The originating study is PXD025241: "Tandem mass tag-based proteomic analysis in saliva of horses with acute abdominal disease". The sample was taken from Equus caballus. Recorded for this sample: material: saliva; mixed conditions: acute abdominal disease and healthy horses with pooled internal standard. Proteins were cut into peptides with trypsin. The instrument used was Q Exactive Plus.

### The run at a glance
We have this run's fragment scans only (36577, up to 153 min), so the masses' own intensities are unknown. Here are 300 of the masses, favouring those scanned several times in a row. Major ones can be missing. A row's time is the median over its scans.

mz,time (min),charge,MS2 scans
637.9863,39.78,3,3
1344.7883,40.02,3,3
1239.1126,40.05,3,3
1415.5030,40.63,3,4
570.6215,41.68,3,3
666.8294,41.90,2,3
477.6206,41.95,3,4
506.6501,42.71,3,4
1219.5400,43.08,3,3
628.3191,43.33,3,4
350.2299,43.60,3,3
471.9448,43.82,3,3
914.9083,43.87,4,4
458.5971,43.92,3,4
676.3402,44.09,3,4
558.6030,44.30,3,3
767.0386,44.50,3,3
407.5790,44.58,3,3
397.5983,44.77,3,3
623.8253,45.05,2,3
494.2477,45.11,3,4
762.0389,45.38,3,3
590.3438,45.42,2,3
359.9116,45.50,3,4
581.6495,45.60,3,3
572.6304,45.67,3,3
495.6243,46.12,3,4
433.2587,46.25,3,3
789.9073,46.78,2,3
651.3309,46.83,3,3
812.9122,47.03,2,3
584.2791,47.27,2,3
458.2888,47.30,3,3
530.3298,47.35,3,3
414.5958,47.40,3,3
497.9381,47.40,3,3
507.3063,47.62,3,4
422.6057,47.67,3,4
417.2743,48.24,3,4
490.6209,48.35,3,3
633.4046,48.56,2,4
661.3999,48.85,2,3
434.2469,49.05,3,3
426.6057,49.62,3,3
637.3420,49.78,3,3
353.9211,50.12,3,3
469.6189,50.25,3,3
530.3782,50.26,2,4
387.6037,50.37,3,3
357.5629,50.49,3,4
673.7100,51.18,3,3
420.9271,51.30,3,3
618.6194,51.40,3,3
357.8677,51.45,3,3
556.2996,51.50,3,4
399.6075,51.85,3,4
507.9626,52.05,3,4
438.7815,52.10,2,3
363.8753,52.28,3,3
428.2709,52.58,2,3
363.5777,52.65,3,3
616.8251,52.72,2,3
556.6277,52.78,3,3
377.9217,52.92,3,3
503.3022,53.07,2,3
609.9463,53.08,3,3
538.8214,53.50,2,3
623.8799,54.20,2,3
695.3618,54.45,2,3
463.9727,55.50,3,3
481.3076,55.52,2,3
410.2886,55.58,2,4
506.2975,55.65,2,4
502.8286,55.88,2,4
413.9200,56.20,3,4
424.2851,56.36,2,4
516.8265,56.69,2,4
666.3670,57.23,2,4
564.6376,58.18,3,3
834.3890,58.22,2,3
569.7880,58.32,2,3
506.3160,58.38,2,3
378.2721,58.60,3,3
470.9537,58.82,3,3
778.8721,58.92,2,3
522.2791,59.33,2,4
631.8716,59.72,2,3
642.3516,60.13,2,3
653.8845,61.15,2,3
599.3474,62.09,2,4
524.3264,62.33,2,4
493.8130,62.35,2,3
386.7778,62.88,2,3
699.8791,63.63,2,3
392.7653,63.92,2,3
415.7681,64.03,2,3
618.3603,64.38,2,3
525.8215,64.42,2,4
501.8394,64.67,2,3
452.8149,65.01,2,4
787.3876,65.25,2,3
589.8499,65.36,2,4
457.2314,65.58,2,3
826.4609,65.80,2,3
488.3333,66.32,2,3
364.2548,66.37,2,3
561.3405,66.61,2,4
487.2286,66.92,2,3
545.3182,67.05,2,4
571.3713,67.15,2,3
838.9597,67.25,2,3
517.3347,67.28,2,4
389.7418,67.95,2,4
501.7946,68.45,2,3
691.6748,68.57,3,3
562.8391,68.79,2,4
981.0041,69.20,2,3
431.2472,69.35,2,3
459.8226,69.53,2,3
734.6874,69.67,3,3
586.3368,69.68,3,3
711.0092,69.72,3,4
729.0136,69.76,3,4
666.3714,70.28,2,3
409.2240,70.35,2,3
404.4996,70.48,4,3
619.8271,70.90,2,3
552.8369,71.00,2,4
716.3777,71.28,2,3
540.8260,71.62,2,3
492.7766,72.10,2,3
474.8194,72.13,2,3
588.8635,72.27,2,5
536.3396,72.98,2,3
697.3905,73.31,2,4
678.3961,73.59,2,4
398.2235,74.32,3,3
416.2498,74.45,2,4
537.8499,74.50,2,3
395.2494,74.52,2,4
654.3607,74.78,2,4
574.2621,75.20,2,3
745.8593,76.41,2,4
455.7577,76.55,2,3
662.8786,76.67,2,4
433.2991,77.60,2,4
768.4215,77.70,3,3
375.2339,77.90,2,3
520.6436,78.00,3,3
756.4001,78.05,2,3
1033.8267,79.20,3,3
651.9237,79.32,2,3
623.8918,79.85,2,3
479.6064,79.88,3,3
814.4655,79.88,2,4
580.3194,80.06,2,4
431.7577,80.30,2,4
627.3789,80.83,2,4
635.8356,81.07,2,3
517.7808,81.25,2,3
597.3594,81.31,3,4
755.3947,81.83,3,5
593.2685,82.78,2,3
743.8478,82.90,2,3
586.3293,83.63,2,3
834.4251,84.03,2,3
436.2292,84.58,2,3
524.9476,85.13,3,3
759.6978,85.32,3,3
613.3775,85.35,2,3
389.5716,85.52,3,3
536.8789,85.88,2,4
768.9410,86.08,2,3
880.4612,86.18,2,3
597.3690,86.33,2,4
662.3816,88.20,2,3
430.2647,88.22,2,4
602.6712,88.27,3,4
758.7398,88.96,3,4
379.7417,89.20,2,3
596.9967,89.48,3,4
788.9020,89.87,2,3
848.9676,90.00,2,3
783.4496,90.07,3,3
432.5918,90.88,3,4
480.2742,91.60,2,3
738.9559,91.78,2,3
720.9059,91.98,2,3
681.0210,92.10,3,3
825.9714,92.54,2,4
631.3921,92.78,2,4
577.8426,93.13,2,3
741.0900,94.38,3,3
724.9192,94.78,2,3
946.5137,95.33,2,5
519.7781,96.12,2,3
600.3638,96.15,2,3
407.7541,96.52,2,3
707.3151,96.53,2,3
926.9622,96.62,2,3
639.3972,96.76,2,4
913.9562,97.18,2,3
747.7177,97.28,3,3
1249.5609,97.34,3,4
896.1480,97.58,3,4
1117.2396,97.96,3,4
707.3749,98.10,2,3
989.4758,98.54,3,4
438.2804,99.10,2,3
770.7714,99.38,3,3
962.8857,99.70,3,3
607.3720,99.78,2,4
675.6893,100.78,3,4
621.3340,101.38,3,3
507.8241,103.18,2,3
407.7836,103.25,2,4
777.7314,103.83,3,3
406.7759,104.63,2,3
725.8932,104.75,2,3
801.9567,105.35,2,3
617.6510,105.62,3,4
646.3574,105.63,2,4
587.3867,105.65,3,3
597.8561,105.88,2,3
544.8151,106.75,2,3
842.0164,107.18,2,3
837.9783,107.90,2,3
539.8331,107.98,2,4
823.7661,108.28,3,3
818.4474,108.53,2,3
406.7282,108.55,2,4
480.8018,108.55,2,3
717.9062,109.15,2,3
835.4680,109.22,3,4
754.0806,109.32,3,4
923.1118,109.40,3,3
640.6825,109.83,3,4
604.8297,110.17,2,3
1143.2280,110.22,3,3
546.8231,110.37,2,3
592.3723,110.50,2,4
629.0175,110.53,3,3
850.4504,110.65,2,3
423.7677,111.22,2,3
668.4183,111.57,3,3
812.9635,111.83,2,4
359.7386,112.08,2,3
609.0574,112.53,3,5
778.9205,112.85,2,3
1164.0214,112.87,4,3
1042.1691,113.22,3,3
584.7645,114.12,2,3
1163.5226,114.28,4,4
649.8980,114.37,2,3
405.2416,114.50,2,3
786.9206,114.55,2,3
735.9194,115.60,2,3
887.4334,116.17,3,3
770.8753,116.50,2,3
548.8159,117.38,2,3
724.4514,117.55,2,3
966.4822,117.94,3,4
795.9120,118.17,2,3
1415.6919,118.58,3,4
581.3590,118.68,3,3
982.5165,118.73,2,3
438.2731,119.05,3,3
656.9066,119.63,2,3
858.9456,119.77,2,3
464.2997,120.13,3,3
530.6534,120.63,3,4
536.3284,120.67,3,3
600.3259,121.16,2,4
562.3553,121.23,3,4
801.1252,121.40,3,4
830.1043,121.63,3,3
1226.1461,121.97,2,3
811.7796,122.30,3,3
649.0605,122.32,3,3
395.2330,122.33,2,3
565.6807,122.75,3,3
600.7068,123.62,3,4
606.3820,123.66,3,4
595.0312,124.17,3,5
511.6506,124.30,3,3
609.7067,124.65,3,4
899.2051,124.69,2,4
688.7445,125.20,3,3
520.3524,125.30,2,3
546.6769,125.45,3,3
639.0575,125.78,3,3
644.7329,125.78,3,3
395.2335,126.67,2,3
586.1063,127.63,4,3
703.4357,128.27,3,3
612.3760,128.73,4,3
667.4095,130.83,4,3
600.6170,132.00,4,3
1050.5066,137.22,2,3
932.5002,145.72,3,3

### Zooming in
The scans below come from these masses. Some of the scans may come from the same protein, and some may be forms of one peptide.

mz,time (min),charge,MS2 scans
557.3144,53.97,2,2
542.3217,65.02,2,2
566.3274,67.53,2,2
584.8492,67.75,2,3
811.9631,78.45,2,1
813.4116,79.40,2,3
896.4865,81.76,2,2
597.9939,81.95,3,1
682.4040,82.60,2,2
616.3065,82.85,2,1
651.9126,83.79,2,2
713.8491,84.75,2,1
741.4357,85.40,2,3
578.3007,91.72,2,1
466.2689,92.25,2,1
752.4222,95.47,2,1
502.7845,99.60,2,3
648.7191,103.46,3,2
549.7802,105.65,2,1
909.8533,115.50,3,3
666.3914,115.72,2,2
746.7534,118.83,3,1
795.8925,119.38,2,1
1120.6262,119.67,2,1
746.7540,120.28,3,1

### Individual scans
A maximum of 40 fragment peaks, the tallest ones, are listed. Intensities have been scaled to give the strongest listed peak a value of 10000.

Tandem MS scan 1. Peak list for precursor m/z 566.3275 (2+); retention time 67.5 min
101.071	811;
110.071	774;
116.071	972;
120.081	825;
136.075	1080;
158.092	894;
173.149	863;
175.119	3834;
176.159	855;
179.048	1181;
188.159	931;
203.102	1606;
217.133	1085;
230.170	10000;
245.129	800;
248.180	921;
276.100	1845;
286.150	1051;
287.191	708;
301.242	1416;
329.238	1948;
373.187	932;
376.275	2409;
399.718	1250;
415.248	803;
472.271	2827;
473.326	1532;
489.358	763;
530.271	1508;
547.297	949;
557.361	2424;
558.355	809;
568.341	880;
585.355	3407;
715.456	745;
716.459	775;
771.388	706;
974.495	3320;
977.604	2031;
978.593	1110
Fragment annotation: 230.17 whole tag | 175.12 y1 | 585.36 b4 | 472.27 b3 | 557.36 a4 | 530.27 y4-NH3 | 286.15 y2-NH3 | 547.30 y4 | 373.19 int(PFQ) | 158.09 y1-NH3 | 120.08 imm(F) | 101.07 imm(Q) | 415.25 b2 | 287.19 b1
Shortlist:
1) (tmt)-GQGIPFQR - 0.98

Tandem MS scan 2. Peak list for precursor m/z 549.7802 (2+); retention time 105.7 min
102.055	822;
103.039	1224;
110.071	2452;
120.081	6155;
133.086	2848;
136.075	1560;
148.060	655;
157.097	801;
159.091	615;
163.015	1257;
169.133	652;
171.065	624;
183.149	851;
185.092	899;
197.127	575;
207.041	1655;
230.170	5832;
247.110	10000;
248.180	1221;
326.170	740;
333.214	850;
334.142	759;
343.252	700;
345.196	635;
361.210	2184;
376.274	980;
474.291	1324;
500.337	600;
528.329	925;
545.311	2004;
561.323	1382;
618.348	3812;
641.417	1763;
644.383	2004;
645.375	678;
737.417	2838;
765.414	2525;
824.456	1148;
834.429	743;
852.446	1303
Fragment annotation: 247.11 y2 | 120.08 imm(F) | 230.17 whole tag | 618.35 b4 | 737.42 a5 | 765.41 b5 | 361.21 b1 | 561.32 b3 | 474.29 b2 | 852.45 b6 | 824.46 a6 | 185.09 int(SP) | 333.21 a1 | 157.10 int(SP-CO) | 334.14 y3 | 834.43 b6-H2O
Shortlist:
1) (tmt)-MLSGFSPM - 0.99

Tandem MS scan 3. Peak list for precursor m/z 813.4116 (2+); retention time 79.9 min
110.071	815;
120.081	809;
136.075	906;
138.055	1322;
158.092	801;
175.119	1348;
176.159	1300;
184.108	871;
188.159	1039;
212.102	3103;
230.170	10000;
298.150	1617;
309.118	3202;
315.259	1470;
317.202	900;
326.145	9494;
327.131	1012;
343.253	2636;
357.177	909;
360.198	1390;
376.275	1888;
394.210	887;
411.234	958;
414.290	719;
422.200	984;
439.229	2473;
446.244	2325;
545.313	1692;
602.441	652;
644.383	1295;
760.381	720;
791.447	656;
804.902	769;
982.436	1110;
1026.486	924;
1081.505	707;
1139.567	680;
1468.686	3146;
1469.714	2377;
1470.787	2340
Fragment annotation: 230.17 whole tag | 446.24 b2 | 545.31 b3 | 360.20 y3 | 175.12 y1 | 644.38 b4 | 982.44 y8 | 317.20 b1 | 120.08 imm(F) | 158.09 y1-NH3 | 804.90 parent-NH3 2+ | 1081.51 y9 | 791.45 b5
Shortlist:
1) (tmt)-SEVVFNTMEQGR - 0.99

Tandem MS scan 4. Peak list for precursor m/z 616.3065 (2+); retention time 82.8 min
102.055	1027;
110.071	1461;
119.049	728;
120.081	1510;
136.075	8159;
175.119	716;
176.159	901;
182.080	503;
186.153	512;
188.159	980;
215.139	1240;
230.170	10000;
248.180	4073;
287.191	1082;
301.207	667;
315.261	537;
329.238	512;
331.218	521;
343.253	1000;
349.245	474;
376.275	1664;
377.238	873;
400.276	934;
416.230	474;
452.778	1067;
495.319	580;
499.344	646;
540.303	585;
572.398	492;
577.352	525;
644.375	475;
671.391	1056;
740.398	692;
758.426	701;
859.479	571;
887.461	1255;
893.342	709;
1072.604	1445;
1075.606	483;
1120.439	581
Fragment annotation: 230.17 whole tag | 136.08 imm(Y) | 887.46 b7 | 671.39 b5 | 102.06 imm(E) | 400.28 b2 | 758.43 b6 | 301.21 b1 | 499.34 b3 | 182.08 y1
Shortlist:
1) (tmt)-AVVGDSEYY - 0.90

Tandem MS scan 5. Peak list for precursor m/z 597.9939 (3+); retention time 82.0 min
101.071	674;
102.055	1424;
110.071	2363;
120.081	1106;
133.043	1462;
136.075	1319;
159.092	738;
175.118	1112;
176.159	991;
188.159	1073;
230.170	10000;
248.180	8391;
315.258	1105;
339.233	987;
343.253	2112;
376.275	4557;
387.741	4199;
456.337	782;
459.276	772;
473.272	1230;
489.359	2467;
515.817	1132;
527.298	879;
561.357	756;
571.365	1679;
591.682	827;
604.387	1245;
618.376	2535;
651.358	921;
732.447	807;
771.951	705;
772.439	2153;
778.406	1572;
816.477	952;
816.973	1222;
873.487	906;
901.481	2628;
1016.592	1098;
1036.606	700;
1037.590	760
Fragment annotation: 230.17 whole tag | 376.28 y1 | 901.48 b6 | 618.38 y4 | 772.44 b5 | 343.25 b1 | 571.37 b3 | 778.41 y5 | 133.04 imm(C(cam)) | 102.06 imm(E) | 315.26 a1 | 873.49 a6 | 456.34 b2 | 561.36 y3 | 101.07 imm(Q)
Shortlist:
1) (tmt)-ILDSNELC(cam)GGQK(tmt) - 0.99

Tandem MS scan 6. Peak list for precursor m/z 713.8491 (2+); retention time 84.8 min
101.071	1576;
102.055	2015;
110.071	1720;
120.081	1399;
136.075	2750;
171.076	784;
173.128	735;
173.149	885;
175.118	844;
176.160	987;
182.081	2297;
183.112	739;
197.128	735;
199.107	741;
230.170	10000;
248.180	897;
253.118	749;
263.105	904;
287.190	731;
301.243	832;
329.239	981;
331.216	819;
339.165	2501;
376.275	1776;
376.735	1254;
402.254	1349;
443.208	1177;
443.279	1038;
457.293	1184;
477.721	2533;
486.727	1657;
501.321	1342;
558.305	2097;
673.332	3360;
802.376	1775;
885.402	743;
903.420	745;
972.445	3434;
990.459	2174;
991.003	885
Fragment annotation: 230.17 whole tag | 972.45 b8-H2O | 673.33 b5 | 136.08 imm(Y) | 182.08 y1 | 990.46 b8 | 558.31 b4 | 102.06 imm(E) | 802.38 b6 | 443.28 b3 | 253.12 y2 | 903.42 b7 | 885.40 b7-H2O | 287.19 b1
Shortlist:
1) (tmt)-GGVDDETSLAAY - 0.99

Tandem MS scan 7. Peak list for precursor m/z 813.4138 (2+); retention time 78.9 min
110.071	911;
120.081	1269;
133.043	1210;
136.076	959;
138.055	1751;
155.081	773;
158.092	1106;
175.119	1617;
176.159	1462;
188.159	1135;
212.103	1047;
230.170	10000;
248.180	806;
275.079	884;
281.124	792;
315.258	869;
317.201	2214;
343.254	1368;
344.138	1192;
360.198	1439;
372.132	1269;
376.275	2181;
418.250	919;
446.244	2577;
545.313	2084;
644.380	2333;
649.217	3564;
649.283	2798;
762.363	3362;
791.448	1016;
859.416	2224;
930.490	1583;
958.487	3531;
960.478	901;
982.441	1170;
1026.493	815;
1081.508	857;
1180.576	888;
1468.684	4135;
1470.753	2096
The same precursor as scan 3. Shared peaks include that scan's b2, b3, b4, b5, y1, y3, y8 and y9.
Fragment annotation: 230.17 whole tag | 446.24 b2 | 644.38 b4 | 317.20 b1 | 545.31 b3 | 175.12 y1 | 360.20 y3 | 120.08 imm(F) | 982.44 y8 | 158.09 y1-NH3 | 791.45 b5 | 418.25 a2 | 1180.58 y10 | 1081.51 y9
Shortlist:
1) (tmt)-SEVVFNTMEQGR - 0.99

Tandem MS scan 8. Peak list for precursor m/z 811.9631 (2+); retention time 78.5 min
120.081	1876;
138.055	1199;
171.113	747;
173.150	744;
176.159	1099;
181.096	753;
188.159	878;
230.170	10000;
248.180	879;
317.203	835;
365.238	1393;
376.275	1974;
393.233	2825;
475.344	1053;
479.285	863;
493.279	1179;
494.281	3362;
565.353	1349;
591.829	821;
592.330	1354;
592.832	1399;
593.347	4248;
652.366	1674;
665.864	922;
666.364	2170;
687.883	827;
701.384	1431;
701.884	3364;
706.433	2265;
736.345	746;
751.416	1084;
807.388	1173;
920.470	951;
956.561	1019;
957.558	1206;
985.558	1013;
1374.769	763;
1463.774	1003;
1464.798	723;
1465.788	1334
Fragment annotation: 230.17 whole tag | 376.28 y1 | 807.39 b6 | 475.34 y2 | 920.47 b7 | 317.20 b1 | 736.35 b5
Shortlist:
1) (tmt)-SSSNMAIVEVK(tmt) - 0.90

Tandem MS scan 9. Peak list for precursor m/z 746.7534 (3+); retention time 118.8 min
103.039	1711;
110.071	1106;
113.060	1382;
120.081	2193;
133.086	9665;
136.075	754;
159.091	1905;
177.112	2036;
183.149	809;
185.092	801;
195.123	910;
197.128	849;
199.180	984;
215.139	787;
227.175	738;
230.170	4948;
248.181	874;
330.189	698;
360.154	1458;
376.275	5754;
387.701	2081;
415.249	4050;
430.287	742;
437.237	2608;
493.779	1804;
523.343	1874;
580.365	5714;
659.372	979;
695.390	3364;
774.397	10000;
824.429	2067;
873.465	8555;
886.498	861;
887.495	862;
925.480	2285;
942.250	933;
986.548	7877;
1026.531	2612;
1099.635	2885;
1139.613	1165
Fragment annotation: 774.40 b5 | 873.47 b6 | 986.55 b7 | 376.28 y1 | 580.37 y3 | 230.17 whole tag | 415.25 b2 | 695.39 y4 | 1099.64 b8 | 1026.53 y7 | 925.48 y6 | 120.08 imm(F) | 824.43 y5 | 523.34 y2 | 360.15 int(PFD) | 1139.61 y8 | 199.18 int(LI-CO) | 659.37 b4 | 197.13 int(IT-H2O) | 215.14 int(IT) | 227.18 int(LI)
Shortlist:
1) (tmt)-GQPFDVLIITTEDGFK(tmt) - 0.99

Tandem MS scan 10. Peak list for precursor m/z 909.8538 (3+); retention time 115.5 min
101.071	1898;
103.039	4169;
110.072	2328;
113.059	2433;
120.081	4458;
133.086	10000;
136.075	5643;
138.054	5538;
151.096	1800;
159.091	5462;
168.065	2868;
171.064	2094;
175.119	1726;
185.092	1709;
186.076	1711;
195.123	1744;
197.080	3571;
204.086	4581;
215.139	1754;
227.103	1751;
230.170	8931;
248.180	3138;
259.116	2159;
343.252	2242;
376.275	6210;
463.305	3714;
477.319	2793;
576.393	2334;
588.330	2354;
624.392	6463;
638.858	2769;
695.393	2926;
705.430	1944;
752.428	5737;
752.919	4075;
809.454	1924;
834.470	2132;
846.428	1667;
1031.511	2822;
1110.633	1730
Fragment annotation: 230.17 whole tag | 376.28 y1 | 752.43 b10 2+ | 136.08 imm(Y) | 463.31 y2 | 695.39 b9 2+ | 638.86 b8 2+ | 588.33 b7 2+ | 576.39 y3 | 834.47 y5 | 705.43 y4 | 1110.63 y7
Shortlist:
1) (tmt)-K(tmt)VESGTDTLNIYLEELSK(tmt) with an M+1 precursor - 0.90
2) (tmt)-K(tmt)VESGTDTLN(deam)IYLEELSK(tmt) - 0.10

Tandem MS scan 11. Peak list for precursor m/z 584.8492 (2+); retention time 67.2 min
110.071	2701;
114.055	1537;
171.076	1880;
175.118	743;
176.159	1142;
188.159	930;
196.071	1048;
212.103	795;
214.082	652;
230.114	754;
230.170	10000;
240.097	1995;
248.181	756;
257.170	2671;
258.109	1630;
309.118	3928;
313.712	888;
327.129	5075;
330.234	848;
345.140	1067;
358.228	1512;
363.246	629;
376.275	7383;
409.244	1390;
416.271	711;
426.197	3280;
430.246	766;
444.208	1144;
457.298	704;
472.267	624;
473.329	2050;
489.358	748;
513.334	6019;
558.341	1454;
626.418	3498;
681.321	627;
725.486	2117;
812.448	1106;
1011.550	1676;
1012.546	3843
Fragment annotation: 230.17 whole tag | 376.28 y1 | 513.33 y2 | 327.13 b4-H2O | 626.42 y3 | 426.20 b5-H2O | 110.07 imm(H) | 725.49 y4 | 240.10 b3-H2O | 171.08 b2 | 258.11 b3 | 114.06 b1 | 444.21 b5 | 345.14 b4 | 230.11 a3 | 363.25 y4 2+
Shortlist:
1) (ac)-AGSSVVLHK(tmt) - 0.99

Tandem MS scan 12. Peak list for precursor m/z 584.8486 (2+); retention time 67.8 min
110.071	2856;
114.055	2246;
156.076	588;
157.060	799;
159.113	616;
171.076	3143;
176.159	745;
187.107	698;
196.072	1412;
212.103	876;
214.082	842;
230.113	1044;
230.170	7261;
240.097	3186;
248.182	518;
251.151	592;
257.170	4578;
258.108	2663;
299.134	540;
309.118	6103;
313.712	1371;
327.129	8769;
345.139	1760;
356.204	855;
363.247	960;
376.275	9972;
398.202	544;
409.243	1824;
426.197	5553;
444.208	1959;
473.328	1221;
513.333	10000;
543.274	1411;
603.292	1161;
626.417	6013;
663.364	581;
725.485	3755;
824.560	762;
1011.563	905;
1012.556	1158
Same precursor as scan 11. The peaks in common include scan 11's b3, b4, b5, y1, y2, y3, y4 and y4 2+.
Fragment annotation: 513.33 y2 | 376.28 y1 | 327.13 b4-H2O | 230.17 whole tag | 626.42 y3 | 426.20 b5-H2O | 725.49 y4 | 240.10 b3-H2O | 171.08 b2 | 110.07 imm(H) | 258.11 b3 | 114.06 b1 | 444.21 b5 | 345.14 b4 | 543.27 b6 | 230.11 a3 | 363.25 y4 2+ | 824.56 y5 | 187.11 int(SV) | 159.11 int(SV-CO) | 251.15 int(LH)
Shortlist:
1) (ac)-AGSSVVLHK(tmt) - 0.99

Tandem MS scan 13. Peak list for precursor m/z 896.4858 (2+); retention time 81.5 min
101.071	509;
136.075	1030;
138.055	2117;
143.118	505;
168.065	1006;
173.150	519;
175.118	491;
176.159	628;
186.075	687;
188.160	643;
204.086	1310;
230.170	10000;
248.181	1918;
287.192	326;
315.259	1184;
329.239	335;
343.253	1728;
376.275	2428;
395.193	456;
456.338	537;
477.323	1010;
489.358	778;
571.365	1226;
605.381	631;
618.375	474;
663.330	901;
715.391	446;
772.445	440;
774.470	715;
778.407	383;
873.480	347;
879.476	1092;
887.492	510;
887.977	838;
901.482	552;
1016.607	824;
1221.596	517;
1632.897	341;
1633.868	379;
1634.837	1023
Same neutral mass as scan 5, at another charge and at about the same time. Recurring here: scan 5's b1, b2, b3, b5, b6, y1, y4 and y5.
Fragment annotation: 230.17 whole tag | 376.28 y1 | 343.25 b1 | 571.37 b3 | 315.26 a1 | 887.98 parent-NH3 2+ | 901.48 b6 | 456.34 b2 | 101.07 imm(Q) | 618.38 y4 | 772.45 b5 | 778.41 y5
Shortlist:
1) (tmt)-ILDSNELC(cam)GGQK(tmt) - 0.99

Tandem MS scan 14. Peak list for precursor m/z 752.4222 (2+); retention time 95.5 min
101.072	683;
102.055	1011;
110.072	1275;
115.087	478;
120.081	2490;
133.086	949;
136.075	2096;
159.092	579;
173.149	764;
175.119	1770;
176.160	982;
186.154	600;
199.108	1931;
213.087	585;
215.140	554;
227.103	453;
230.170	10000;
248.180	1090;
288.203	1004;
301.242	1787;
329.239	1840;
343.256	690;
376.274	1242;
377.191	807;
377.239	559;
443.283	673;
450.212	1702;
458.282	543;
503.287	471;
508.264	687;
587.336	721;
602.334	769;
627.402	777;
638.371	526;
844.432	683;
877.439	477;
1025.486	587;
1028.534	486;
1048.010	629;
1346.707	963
Fragment annotation: 230.17 whole tag | 120.08 imm(F) | 329.24 b1 | 301.24 a1 | 175.12 y1 | 102.06 imm(E) | 288.20 y2 | 627.40 b4 | 443.28 b2 | 877.44 y7
Shortlist:
1) (tmt)-VNLAPFSEELR - 0.99

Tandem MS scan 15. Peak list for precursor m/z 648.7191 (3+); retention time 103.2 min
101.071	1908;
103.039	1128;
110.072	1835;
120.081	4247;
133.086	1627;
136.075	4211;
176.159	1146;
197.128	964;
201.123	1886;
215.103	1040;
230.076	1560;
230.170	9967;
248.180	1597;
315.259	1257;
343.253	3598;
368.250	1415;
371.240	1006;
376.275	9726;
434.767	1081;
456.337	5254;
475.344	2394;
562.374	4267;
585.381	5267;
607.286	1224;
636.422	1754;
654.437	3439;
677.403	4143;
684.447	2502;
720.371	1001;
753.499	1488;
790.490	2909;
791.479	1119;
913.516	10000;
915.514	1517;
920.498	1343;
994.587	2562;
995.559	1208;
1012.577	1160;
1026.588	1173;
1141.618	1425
Fragment annotation: 913.52 b7 | 230.17 whole tag | 376.28 y1 | 585.38 b3 | 456.34 b2 | 562.37 y3 | 677.40 y4 | 343.25 b1 | 790.49 y5 | 684.45 b4 | 475.34 y2 | 101.07 imm(Q) | 230.08 int(GGD) | 315.26 a1
Shortlist:
1) (tmt)-LLEVGGDLQLDSVK(tmt) - 0.99

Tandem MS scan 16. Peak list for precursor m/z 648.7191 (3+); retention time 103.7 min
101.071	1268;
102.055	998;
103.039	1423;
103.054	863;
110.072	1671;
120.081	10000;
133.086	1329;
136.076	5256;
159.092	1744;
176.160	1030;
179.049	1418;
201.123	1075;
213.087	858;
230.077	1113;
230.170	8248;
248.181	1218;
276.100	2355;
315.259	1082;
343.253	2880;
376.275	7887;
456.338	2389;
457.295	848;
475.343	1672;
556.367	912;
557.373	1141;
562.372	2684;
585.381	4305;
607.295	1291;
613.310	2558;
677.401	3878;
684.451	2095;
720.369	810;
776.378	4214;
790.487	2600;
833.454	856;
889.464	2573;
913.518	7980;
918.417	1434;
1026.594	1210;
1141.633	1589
The same precursor as scan 15. Recurring here: that scan's b3, b4, b7, y1, y2, y3, y4 and y5.
Fragment annotation: 230.17 whole tag | 913.52 b7 | 376.28 y1 | 585.38 b3 | 677.40 y4 | 343.25 b1 | 562.37 y3 | 790.49 y5 | 456.34 b2 | 684.45 b4 | 475.34 y2 | 101.07 imm(Q) | 1026.59 b8 | 230.08 int(GGD) | 315.26 a1 | 102.06 imm(E)
Shortlist:
1) (tmt)-LLEVGGDLQLDSVK(tmt) - 0.99

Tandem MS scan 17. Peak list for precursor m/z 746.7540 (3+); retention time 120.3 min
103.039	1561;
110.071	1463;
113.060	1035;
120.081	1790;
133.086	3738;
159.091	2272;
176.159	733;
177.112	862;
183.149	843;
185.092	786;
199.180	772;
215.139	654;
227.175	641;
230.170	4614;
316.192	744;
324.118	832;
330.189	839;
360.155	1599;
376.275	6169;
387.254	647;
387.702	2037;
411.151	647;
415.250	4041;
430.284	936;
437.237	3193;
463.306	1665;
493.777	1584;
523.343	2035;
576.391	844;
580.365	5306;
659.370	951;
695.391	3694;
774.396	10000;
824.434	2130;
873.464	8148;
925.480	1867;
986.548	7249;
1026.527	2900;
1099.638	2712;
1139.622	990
Same precursor as scan 9. Shared peaks include that scan's b8, y1, y2, y3, y4, y5, y6 and y7.
Fragment annotation: 774.40 b5 | 873.46 b6 | 986.55 b7 | 376.28 y1 | 580.37 y3 | 230.17 whole tag | 415.25 b2 | 695.39 y4 | 1026.53 y7 | 1099.64 b8 | 824.43 y5 | 523.34 y2 | 925.48 y6 | 120.08 imm(F) | 360.16 int(PFD) | 659.37 b4 | 199.18 int(LI-CO) | 215.14 int(IT) | 387.25 a2 | 227.18 int(LI)
Shortlist:
1) (tmt)-GQPFDVLIITTEDGFK(tmt) - 0.99

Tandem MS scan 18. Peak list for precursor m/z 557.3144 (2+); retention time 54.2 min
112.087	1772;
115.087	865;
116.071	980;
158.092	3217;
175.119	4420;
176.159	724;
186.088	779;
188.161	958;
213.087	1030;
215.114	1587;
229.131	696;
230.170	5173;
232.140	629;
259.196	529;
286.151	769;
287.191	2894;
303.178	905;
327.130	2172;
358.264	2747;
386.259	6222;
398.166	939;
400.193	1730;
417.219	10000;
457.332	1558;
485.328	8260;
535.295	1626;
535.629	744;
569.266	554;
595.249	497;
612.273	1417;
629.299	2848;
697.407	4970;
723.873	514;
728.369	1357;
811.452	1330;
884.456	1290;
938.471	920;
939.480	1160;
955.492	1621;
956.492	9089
Fragment annotation: 417.22 y4 | 485.33 b3 | 386.26 b2 | 230.17 whole tag | 697.41 b5 | 175.12 y1 | 158.09 y1-NH3 | 287.19 b1 | 629.30 y6 | 358.26 a2 | 327.13 int(PDN) | 112.09 imm(R-NH3) | 400.19 y4-NH3 | 215.11 y2-NH3 | 457.33 a3 | 612.27 y6-NH3 | 728.37 y7 | 811.45 b6 | 213.09 int(PD) | 398.17 int(PDNA) | 303.18 y3 | 186.09 int(NA) | 286.15 y3-NH3 | 232.14 y2 | 259.20 a1
Shortlist:
1) (tmt)-GVVPDNAGR - 0.99

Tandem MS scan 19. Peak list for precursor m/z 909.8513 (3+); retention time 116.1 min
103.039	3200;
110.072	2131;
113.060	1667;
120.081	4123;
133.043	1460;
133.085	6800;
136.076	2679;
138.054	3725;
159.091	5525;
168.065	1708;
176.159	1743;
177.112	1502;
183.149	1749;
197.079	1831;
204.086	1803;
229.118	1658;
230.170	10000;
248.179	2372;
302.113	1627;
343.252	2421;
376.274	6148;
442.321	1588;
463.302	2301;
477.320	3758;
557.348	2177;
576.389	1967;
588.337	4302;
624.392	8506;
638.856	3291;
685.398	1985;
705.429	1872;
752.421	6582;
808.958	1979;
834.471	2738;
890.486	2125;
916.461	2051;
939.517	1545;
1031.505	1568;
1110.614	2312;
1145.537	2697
Fragment annotation: 230.17 whole tag | 752.42 b10 2+ | 376.27 y1 | 588.34 b7 2+ | 638.86 b8 2+ | 834.47 y5 | 136.08 imm(Y) | 1110.61 y7 | 463.30 y2 | 890.49 b12 2+ | 808.96 b11 2+ | 576.39 y3 | 705.43 y4
Shortlist:
1) (tmt)-K(tmt)VESGTDTLNIYLEELSK(tmt) with an M+1 precursor - 0.99

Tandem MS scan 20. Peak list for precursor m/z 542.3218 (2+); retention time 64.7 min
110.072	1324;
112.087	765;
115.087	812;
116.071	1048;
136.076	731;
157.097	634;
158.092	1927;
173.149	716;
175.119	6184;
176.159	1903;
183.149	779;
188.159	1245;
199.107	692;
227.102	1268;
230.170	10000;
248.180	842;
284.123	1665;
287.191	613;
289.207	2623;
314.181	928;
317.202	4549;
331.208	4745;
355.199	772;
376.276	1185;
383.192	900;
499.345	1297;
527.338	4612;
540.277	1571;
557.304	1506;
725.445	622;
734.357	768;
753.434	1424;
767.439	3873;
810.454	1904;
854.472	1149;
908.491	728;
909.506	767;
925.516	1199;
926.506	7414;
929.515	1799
Fragment annotation: 230.17 whole tag | 175.12 y1 | 331.21 y3 | 527.34 b3 | 317.20 b1 | 767.44 y7 | 289.21 a1 | 158.09 y1-NH3 | 810.45 b6 | 284.12 int(PEG) | 540.28 y5-NH3 | 557.30 y5 | 753.43 b5 | 499.35 a3 | 227.10 int(PE) | 314.18 y3-NH3 | 383.19 int(PEGV) | 112.09 imm(R-NH3) | 199.11 int(PE-CO) | 157.10 int(GV)
Shortlist:
1) (tmt)-SPLPEGVR - 0.95

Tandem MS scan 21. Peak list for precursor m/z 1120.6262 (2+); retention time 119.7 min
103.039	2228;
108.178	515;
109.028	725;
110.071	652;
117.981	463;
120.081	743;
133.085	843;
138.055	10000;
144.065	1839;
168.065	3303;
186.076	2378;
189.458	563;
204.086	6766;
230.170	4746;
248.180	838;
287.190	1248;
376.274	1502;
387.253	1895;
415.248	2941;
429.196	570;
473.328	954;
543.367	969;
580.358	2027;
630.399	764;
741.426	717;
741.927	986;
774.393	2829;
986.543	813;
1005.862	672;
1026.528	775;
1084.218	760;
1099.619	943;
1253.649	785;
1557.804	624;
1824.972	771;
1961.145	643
Fragment annotation: 230.17 whole tag | 415.25 b2 | 774.39 b5 | 580.36 y3 | 387.25 a2 | 376.27 y1 | 287.19 b1 | 1099.62 b8 | 986.54 b7 | 1026.53 y7 | 120.08 imm(F)
Shortlist:
1) (tmt)-GQPFDVLIITTEDGFK(tmt) with an M+2 precursor - 0.99

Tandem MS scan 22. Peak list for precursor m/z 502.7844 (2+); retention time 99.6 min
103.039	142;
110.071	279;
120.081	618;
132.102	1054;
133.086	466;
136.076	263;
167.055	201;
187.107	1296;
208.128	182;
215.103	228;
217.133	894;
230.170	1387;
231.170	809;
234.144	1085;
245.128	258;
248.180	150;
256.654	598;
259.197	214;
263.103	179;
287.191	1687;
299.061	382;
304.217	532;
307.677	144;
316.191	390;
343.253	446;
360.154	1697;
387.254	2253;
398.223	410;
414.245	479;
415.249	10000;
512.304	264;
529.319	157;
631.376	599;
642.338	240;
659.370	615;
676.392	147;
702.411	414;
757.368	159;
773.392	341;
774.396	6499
Relative to scan 9, this peptide measures about 1233.68 Da lighter. Shared peaks include that scan's b2, b4 and b5.
Fragment annotation: 415.25 b2 | 774.40 b5 | 387.25 a2 | 360.15 int(PFD) | 287.19 b1 | 230.17 whole tag | 187.11 int(DV-CO) | 132.10 y1 | 217.13 int(PF-CO) | 231.17 y2 | 120.08 imm(F) | 659.37 b4 | 631.38 a4 | 398.22 b2-NH3 | 512.30 b3 | 245.13 int(PF) | 642.34 b4-NH3 | 215.10 int(DV) | 259.20 a1 | 263.10 int(FD) | 757.37 b5-NH3
Shortlist:
1) (tmt)-GQPFDVL - 0.99

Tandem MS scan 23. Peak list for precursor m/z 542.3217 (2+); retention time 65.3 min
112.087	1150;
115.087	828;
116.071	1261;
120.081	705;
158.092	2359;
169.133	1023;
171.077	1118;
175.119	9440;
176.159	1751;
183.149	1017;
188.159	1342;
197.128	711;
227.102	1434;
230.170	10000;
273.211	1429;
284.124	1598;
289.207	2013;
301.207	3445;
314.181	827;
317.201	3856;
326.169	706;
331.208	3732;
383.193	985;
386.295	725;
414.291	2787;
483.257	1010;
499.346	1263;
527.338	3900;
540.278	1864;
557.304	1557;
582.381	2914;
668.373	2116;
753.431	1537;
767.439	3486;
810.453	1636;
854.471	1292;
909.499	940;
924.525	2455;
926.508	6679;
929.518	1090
Same precursor as scan 20. Recurring here: scan 20's b1, b3, b5, b6, y1, y3, y5 and y7.
Fragment annotation: 230.17 whole tag | 175.12 y1 | 527.34 b3 | 317.20 b1 | 331.21 y3 | 767.44 y7 | 158.09 y1-NH3 | 289.21 a1 | 540.28 y5-NH3 | 810.45 b6 | 284.12 int(PEG) | 557.30 y5 | 753.43 b5 | 227.10 int(PE) | 499.35 a3 | 112.09 imm(R-NH3) | 383.19 int(PEGV) | 314.18 y3-NH3
Shortlist:
1) (tmt)-SPLPEGVR - 0.95

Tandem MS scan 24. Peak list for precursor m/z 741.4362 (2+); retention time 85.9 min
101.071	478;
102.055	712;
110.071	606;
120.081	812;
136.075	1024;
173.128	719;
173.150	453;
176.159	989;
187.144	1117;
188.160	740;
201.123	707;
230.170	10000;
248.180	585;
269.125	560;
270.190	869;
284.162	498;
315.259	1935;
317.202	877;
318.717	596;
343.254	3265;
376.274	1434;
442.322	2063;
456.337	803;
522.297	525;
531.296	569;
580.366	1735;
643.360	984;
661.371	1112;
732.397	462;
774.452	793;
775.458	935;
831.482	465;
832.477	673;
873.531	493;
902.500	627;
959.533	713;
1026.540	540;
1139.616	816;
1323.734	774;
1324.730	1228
Against scan 9, this peptide measures about 756.38 Da lighter. The peaks in common include that scan's y1, y3, y7 and y8. Moved by the same mass: that scan's b8 to 343.25 (b1 here).
Fragment annotation: 230.17 whole tag | 343.25 b1 | 315.26 a1 | 580.37 y3 | 376.27 y1 | 1139.62 y8 | 120.08 imm(F) | 456.34 b2 | 959.53 b7 | 102.06 imm(E) | 902.50 b6 | 1026.54 y7
Shortlist:
1) (tmt)-IITTEDGFK(tmt) - 0.99

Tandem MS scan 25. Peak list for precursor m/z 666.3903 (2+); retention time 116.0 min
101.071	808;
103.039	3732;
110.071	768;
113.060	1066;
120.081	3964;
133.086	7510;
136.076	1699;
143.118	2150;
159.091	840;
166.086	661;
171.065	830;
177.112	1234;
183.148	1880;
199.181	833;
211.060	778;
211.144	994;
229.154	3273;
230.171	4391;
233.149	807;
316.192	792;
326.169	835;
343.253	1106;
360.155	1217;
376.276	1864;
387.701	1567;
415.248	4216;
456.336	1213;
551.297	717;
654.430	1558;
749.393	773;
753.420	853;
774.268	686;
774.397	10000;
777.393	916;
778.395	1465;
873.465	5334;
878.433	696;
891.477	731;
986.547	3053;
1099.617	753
Compared with scan 9, this peptide measures about 906.47 Da lighter. Recurring here: scan 9's b2, b5, b6, b7 and b8.
Fragment annotation: 774.40 b5 | 873.47 b6 | 230.17 whole tag | 415.25 b2 | 120.08 imm(F) | 986.55 b7 | 360.16 int(PFD) | 101.07 imm(Q) | 233.15 y2 | 1099.62 b8
Shortlist:
1) (tmt)-GQPFDVLIIT - 0.98

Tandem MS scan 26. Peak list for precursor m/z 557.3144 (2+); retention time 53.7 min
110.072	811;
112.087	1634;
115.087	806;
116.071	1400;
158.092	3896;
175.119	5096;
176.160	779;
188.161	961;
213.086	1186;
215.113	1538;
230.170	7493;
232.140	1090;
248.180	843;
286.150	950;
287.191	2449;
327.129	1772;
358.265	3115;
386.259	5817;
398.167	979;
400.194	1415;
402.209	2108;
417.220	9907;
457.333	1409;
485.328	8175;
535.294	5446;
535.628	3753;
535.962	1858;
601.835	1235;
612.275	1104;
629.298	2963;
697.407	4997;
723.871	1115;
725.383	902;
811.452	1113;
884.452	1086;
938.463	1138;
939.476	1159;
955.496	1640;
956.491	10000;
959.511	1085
The same precursor as scan 18. The peaks in common include scan 18's b2, b3, b5, b6, y1, y2, y4 and y6.
Fragment annotation: 417.22 y4 | 485.33 b3 | 230.17 whole tag | 386.26 b2 | 175.12 y1 | 697.41 b5 | 158.09 y1-NH3 | 358.27 a2 | 629.30 y6 | 287.19 b1 | 327.13 int(PDN) | 112.09 imm(R-NH3) | 215.11 y2-NH3 | 400.19 y4-NH3 | 457.33 a3 | 213.09 int(PD) | 811.45 b6 | 612.28 y6-NH3 | 232.14 y2 | 398.17 int(PDNA) | 286.15 y3-NH3
Shortlist:
1) (tmt)-GVVPDNAGR - 0.99

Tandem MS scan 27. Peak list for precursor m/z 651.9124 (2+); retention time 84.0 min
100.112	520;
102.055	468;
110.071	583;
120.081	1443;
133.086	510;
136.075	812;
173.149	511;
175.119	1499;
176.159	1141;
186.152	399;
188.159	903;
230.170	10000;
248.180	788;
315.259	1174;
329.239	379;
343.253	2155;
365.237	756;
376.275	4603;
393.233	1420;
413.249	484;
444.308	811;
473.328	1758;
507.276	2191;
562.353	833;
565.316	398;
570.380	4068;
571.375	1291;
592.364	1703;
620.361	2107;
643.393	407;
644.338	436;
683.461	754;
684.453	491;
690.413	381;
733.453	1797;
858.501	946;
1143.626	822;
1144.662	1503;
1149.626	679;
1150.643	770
Fragment annotation: 230.17 whole tag | 376.28 y1 | 570.38 y3 | 507.28 b2 | 620.36 b3 | 473.33 y2 | 592.36 a3 | 393.23 b1 | 136.08 imm(Y) | 365.24 a1 | 683.46 y4 | 643.39 parent-NH3 2+
Shortlist:
1) (tmt)-YNILPPK(tmt) - 0.99

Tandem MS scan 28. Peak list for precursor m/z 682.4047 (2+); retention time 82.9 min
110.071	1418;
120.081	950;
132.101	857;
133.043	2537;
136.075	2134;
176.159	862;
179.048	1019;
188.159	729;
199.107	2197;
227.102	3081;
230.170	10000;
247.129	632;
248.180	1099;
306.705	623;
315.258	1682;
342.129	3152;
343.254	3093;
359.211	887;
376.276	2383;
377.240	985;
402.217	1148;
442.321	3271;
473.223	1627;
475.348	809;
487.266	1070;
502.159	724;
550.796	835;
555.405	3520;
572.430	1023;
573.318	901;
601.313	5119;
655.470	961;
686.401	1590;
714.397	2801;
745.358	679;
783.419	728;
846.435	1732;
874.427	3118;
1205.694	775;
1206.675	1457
Fragment annotation: 230.17 whole tag | 376.28 y1 | 402.22 b2
Shortlist:
1) (tmt)-GDIMGTALK(tmt) - 0.35

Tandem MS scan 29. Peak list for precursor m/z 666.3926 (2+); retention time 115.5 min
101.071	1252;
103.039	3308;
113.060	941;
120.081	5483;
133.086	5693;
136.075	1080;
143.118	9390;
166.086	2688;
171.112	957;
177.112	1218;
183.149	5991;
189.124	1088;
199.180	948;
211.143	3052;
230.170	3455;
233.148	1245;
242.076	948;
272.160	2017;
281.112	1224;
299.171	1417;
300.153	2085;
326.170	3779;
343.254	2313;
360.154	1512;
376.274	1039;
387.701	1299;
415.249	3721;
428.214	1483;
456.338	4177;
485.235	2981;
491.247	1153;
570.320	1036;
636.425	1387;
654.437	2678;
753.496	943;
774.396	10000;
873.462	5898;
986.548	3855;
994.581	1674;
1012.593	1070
Same precursor as scan 25. Recurring here: scan 25's b2, b5, b6, b7 and y2.
Fragment annotation: 774.40 b5 | 873.46 b6 | 120.08 imm(F) | 986.55 b7 | 415.25 b2 | 230.17 whole tag | 360.15 int(PFD) | 101.07 imm(Q) | 233.15 y2
Shortlist:
1) (tmt)-GQPFDVLIIT - 0.99

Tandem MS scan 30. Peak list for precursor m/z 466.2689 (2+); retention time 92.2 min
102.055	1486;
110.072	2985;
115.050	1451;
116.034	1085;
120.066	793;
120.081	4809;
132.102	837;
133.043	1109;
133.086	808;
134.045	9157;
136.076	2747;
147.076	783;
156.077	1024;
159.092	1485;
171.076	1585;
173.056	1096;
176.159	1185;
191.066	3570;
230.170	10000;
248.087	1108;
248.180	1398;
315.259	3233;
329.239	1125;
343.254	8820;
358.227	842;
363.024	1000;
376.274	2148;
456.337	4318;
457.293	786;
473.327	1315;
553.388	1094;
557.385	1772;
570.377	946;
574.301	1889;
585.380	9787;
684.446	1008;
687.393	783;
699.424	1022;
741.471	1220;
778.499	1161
Compared with scan 15, the neutral mass is about 1012.61 Da lighter. The peaks in common include scan 15's b1, b2, b3 and b4.
Fragment annotation: 230.17 whole tag | 585.38 b3 | 134.05 y1 | 343.25 b1 | 456.34 b2 | 191.07 y2 | 315.26 a1 | 557.39 a3 | 102.06 imm(E) | 115.05 int(GG) | 741.47 b5 | 248.09 y3 | 173.06 y2-H2O | 116.03 y1-H2O | 684.45 b4
Shortlist:
1) (tmt)-LLEVGGD - 0.99

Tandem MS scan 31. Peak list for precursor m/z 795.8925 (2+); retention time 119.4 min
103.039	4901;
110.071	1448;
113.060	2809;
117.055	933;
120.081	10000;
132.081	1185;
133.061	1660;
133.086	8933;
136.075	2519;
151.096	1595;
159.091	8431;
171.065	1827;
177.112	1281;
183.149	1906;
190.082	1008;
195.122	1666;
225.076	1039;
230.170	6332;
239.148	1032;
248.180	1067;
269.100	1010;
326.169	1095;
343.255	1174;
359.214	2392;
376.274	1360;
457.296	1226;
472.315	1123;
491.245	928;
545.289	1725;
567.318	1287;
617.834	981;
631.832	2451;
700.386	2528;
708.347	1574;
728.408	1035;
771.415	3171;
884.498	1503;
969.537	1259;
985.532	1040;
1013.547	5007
Fragment annotation: 159.09 imm(W) | 230.17 whole tag | 1013.55 b7 | 771.42 b5 | 700.39 b4 | 133.06 y1 | 884.50 b6 | 457.30 b2 | 190.08 y2
Shortlist:
1) (tmt)-NIQDALEWMAGN - 0.98

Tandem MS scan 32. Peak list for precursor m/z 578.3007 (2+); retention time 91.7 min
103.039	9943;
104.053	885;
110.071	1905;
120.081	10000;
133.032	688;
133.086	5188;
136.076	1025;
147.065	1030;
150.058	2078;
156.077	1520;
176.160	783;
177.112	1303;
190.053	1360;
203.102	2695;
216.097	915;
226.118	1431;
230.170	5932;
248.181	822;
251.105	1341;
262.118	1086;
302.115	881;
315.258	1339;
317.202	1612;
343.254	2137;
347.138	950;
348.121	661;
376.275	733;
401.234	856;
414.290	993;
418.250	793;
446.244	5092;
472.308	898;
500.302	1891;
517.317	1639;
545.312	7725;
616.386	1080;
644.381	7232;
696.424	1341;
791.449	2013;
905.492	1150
Relative to scan 3, the neutral mass is about 470.22 Da lighter. Shared peaks include that scan's b1, b2, b3, b4 and b5.
Fragment annotation: 120.08 imm(F) | 545.31 b3 | 644.38 b4 | 230.17 whole tag | 446.24 b2 | 150.06 y1 | 791.45 b5 | 517.32 a3 | 317.20 b1 | 251.11 y2 | 905.49 b6 | 262.12 int(FN) | 616.39 a4 | 347.14 y3-H2O | 216.10 int(NT) | 104.05 imm(M) | 418.25 a2 | 348.12 y3-NH3
Shortlist:
1) (tmt)-SEVVFNTM - 0.99

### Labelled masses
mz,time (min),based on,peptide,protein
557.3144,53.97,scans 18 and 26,(tmt)-GVVPDNAGR,Galectin (F6SX07)
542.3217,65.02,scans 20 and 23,(tmt)-SPLPEGVR,Galectin (F6SX07)
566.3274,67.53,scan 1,(tmt)-GQGIPFQR,Galectin (F6SX07)
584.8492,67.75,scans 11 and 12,(ac)-AGSSVVLHK(tmt),Galectin (F6SX07)
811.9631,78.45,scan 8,(tmt)-SSSNMAIVEVK(tmt),A2ML1
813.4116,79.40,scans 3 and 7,(tmt)-SEVVFNTMEQGR,Galectin (F6SX07)
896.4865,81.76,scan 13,(tmt)-ILDSNELC(cam)GGQK(tmt),A2ML1
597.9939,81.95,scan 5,(tmt)-ILDSNELC(cam)GGQK(tmt),A2ML1
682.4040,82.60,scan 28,(tmt)-GDIMGTALK(tmt) (only a guess),"A2ML1, if the peptide is right"
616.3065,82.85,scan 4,(tmt)-AVVGDSEYY,Galectin (F6SX07)
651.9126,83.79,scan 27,(tmt)-YNILPPK(tmt),A2ML1
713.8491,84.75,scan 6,(tmt)-GGVDDETSLAAY,A2ML1
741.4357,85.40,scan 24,(tmt)-IITTEDGFK(tmt),Galectin (F6SX07)
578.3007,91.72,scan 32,(tmt)-SEVVFNTM,Galectin (F6SX07)
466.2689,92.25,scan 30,(tmt)-LLEVGGD,Galectin (F6SX07)
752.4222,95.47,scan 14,(tmt)-VNLAPFSEELR,APOA1
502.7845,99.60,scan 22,(tmt)-GQPFDVL,Galectin (F6SX07)
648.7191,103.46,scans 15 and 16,(tmt)-LLEVGGDLQLDSVK(tmt),Galectin (F6SX07)
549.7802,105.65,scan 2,(tmt)-MLSGFSPM,A2ML1
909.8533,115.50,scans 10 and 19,(tmt)-K(tmt)VESGTDTLNIYLEELSK(tmt) with an M+1 precursor,A2ML1
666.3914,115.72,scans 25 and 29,(tmt)-GQPFDVLIIT,Galectin (F6SX07)
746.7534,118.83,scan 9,(tmt)-GQPFDVLIITTEDGFK(tmt),Galectin (F6SX07)
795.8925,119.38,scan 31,(tmt)-NIQDALEWMAGN,A2ML1
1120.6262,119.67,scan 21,(tmt)-GQPFDVLIITTEDGFK(tmt) with an M+2 precursor,Galectin (F6SX07)
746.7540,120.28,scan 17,(tmt)-GQPFDVLIITTEDGFK(tmt),Galectin (F6SX07)

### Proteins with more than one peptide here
- Scans 1, 3, 4, 7, 9, 11, 12, 15, 16, 17, 18, 20, 21, 22, 23, 24, 25, 26, 29, 30 and 32: 13 peptides of Galectin (LOC100066370, F6SX07). These scans cover residues 2-18, 27-35, 61-72, 79-111 and 124-137 of its 139 residues.
- Scans 2, 5, 6, 8, 10, 13, 19, 27 and 31: 7 peptides of Alpha-2-macroglobulin like 1 (A2ML1, F6YA47). These scans cover residues 877-888, 1061-1072, 1092-1103, 1319-1325, 1363-1381 and 1396-1413 of its 1459 residues. Scan 28 may belong here too.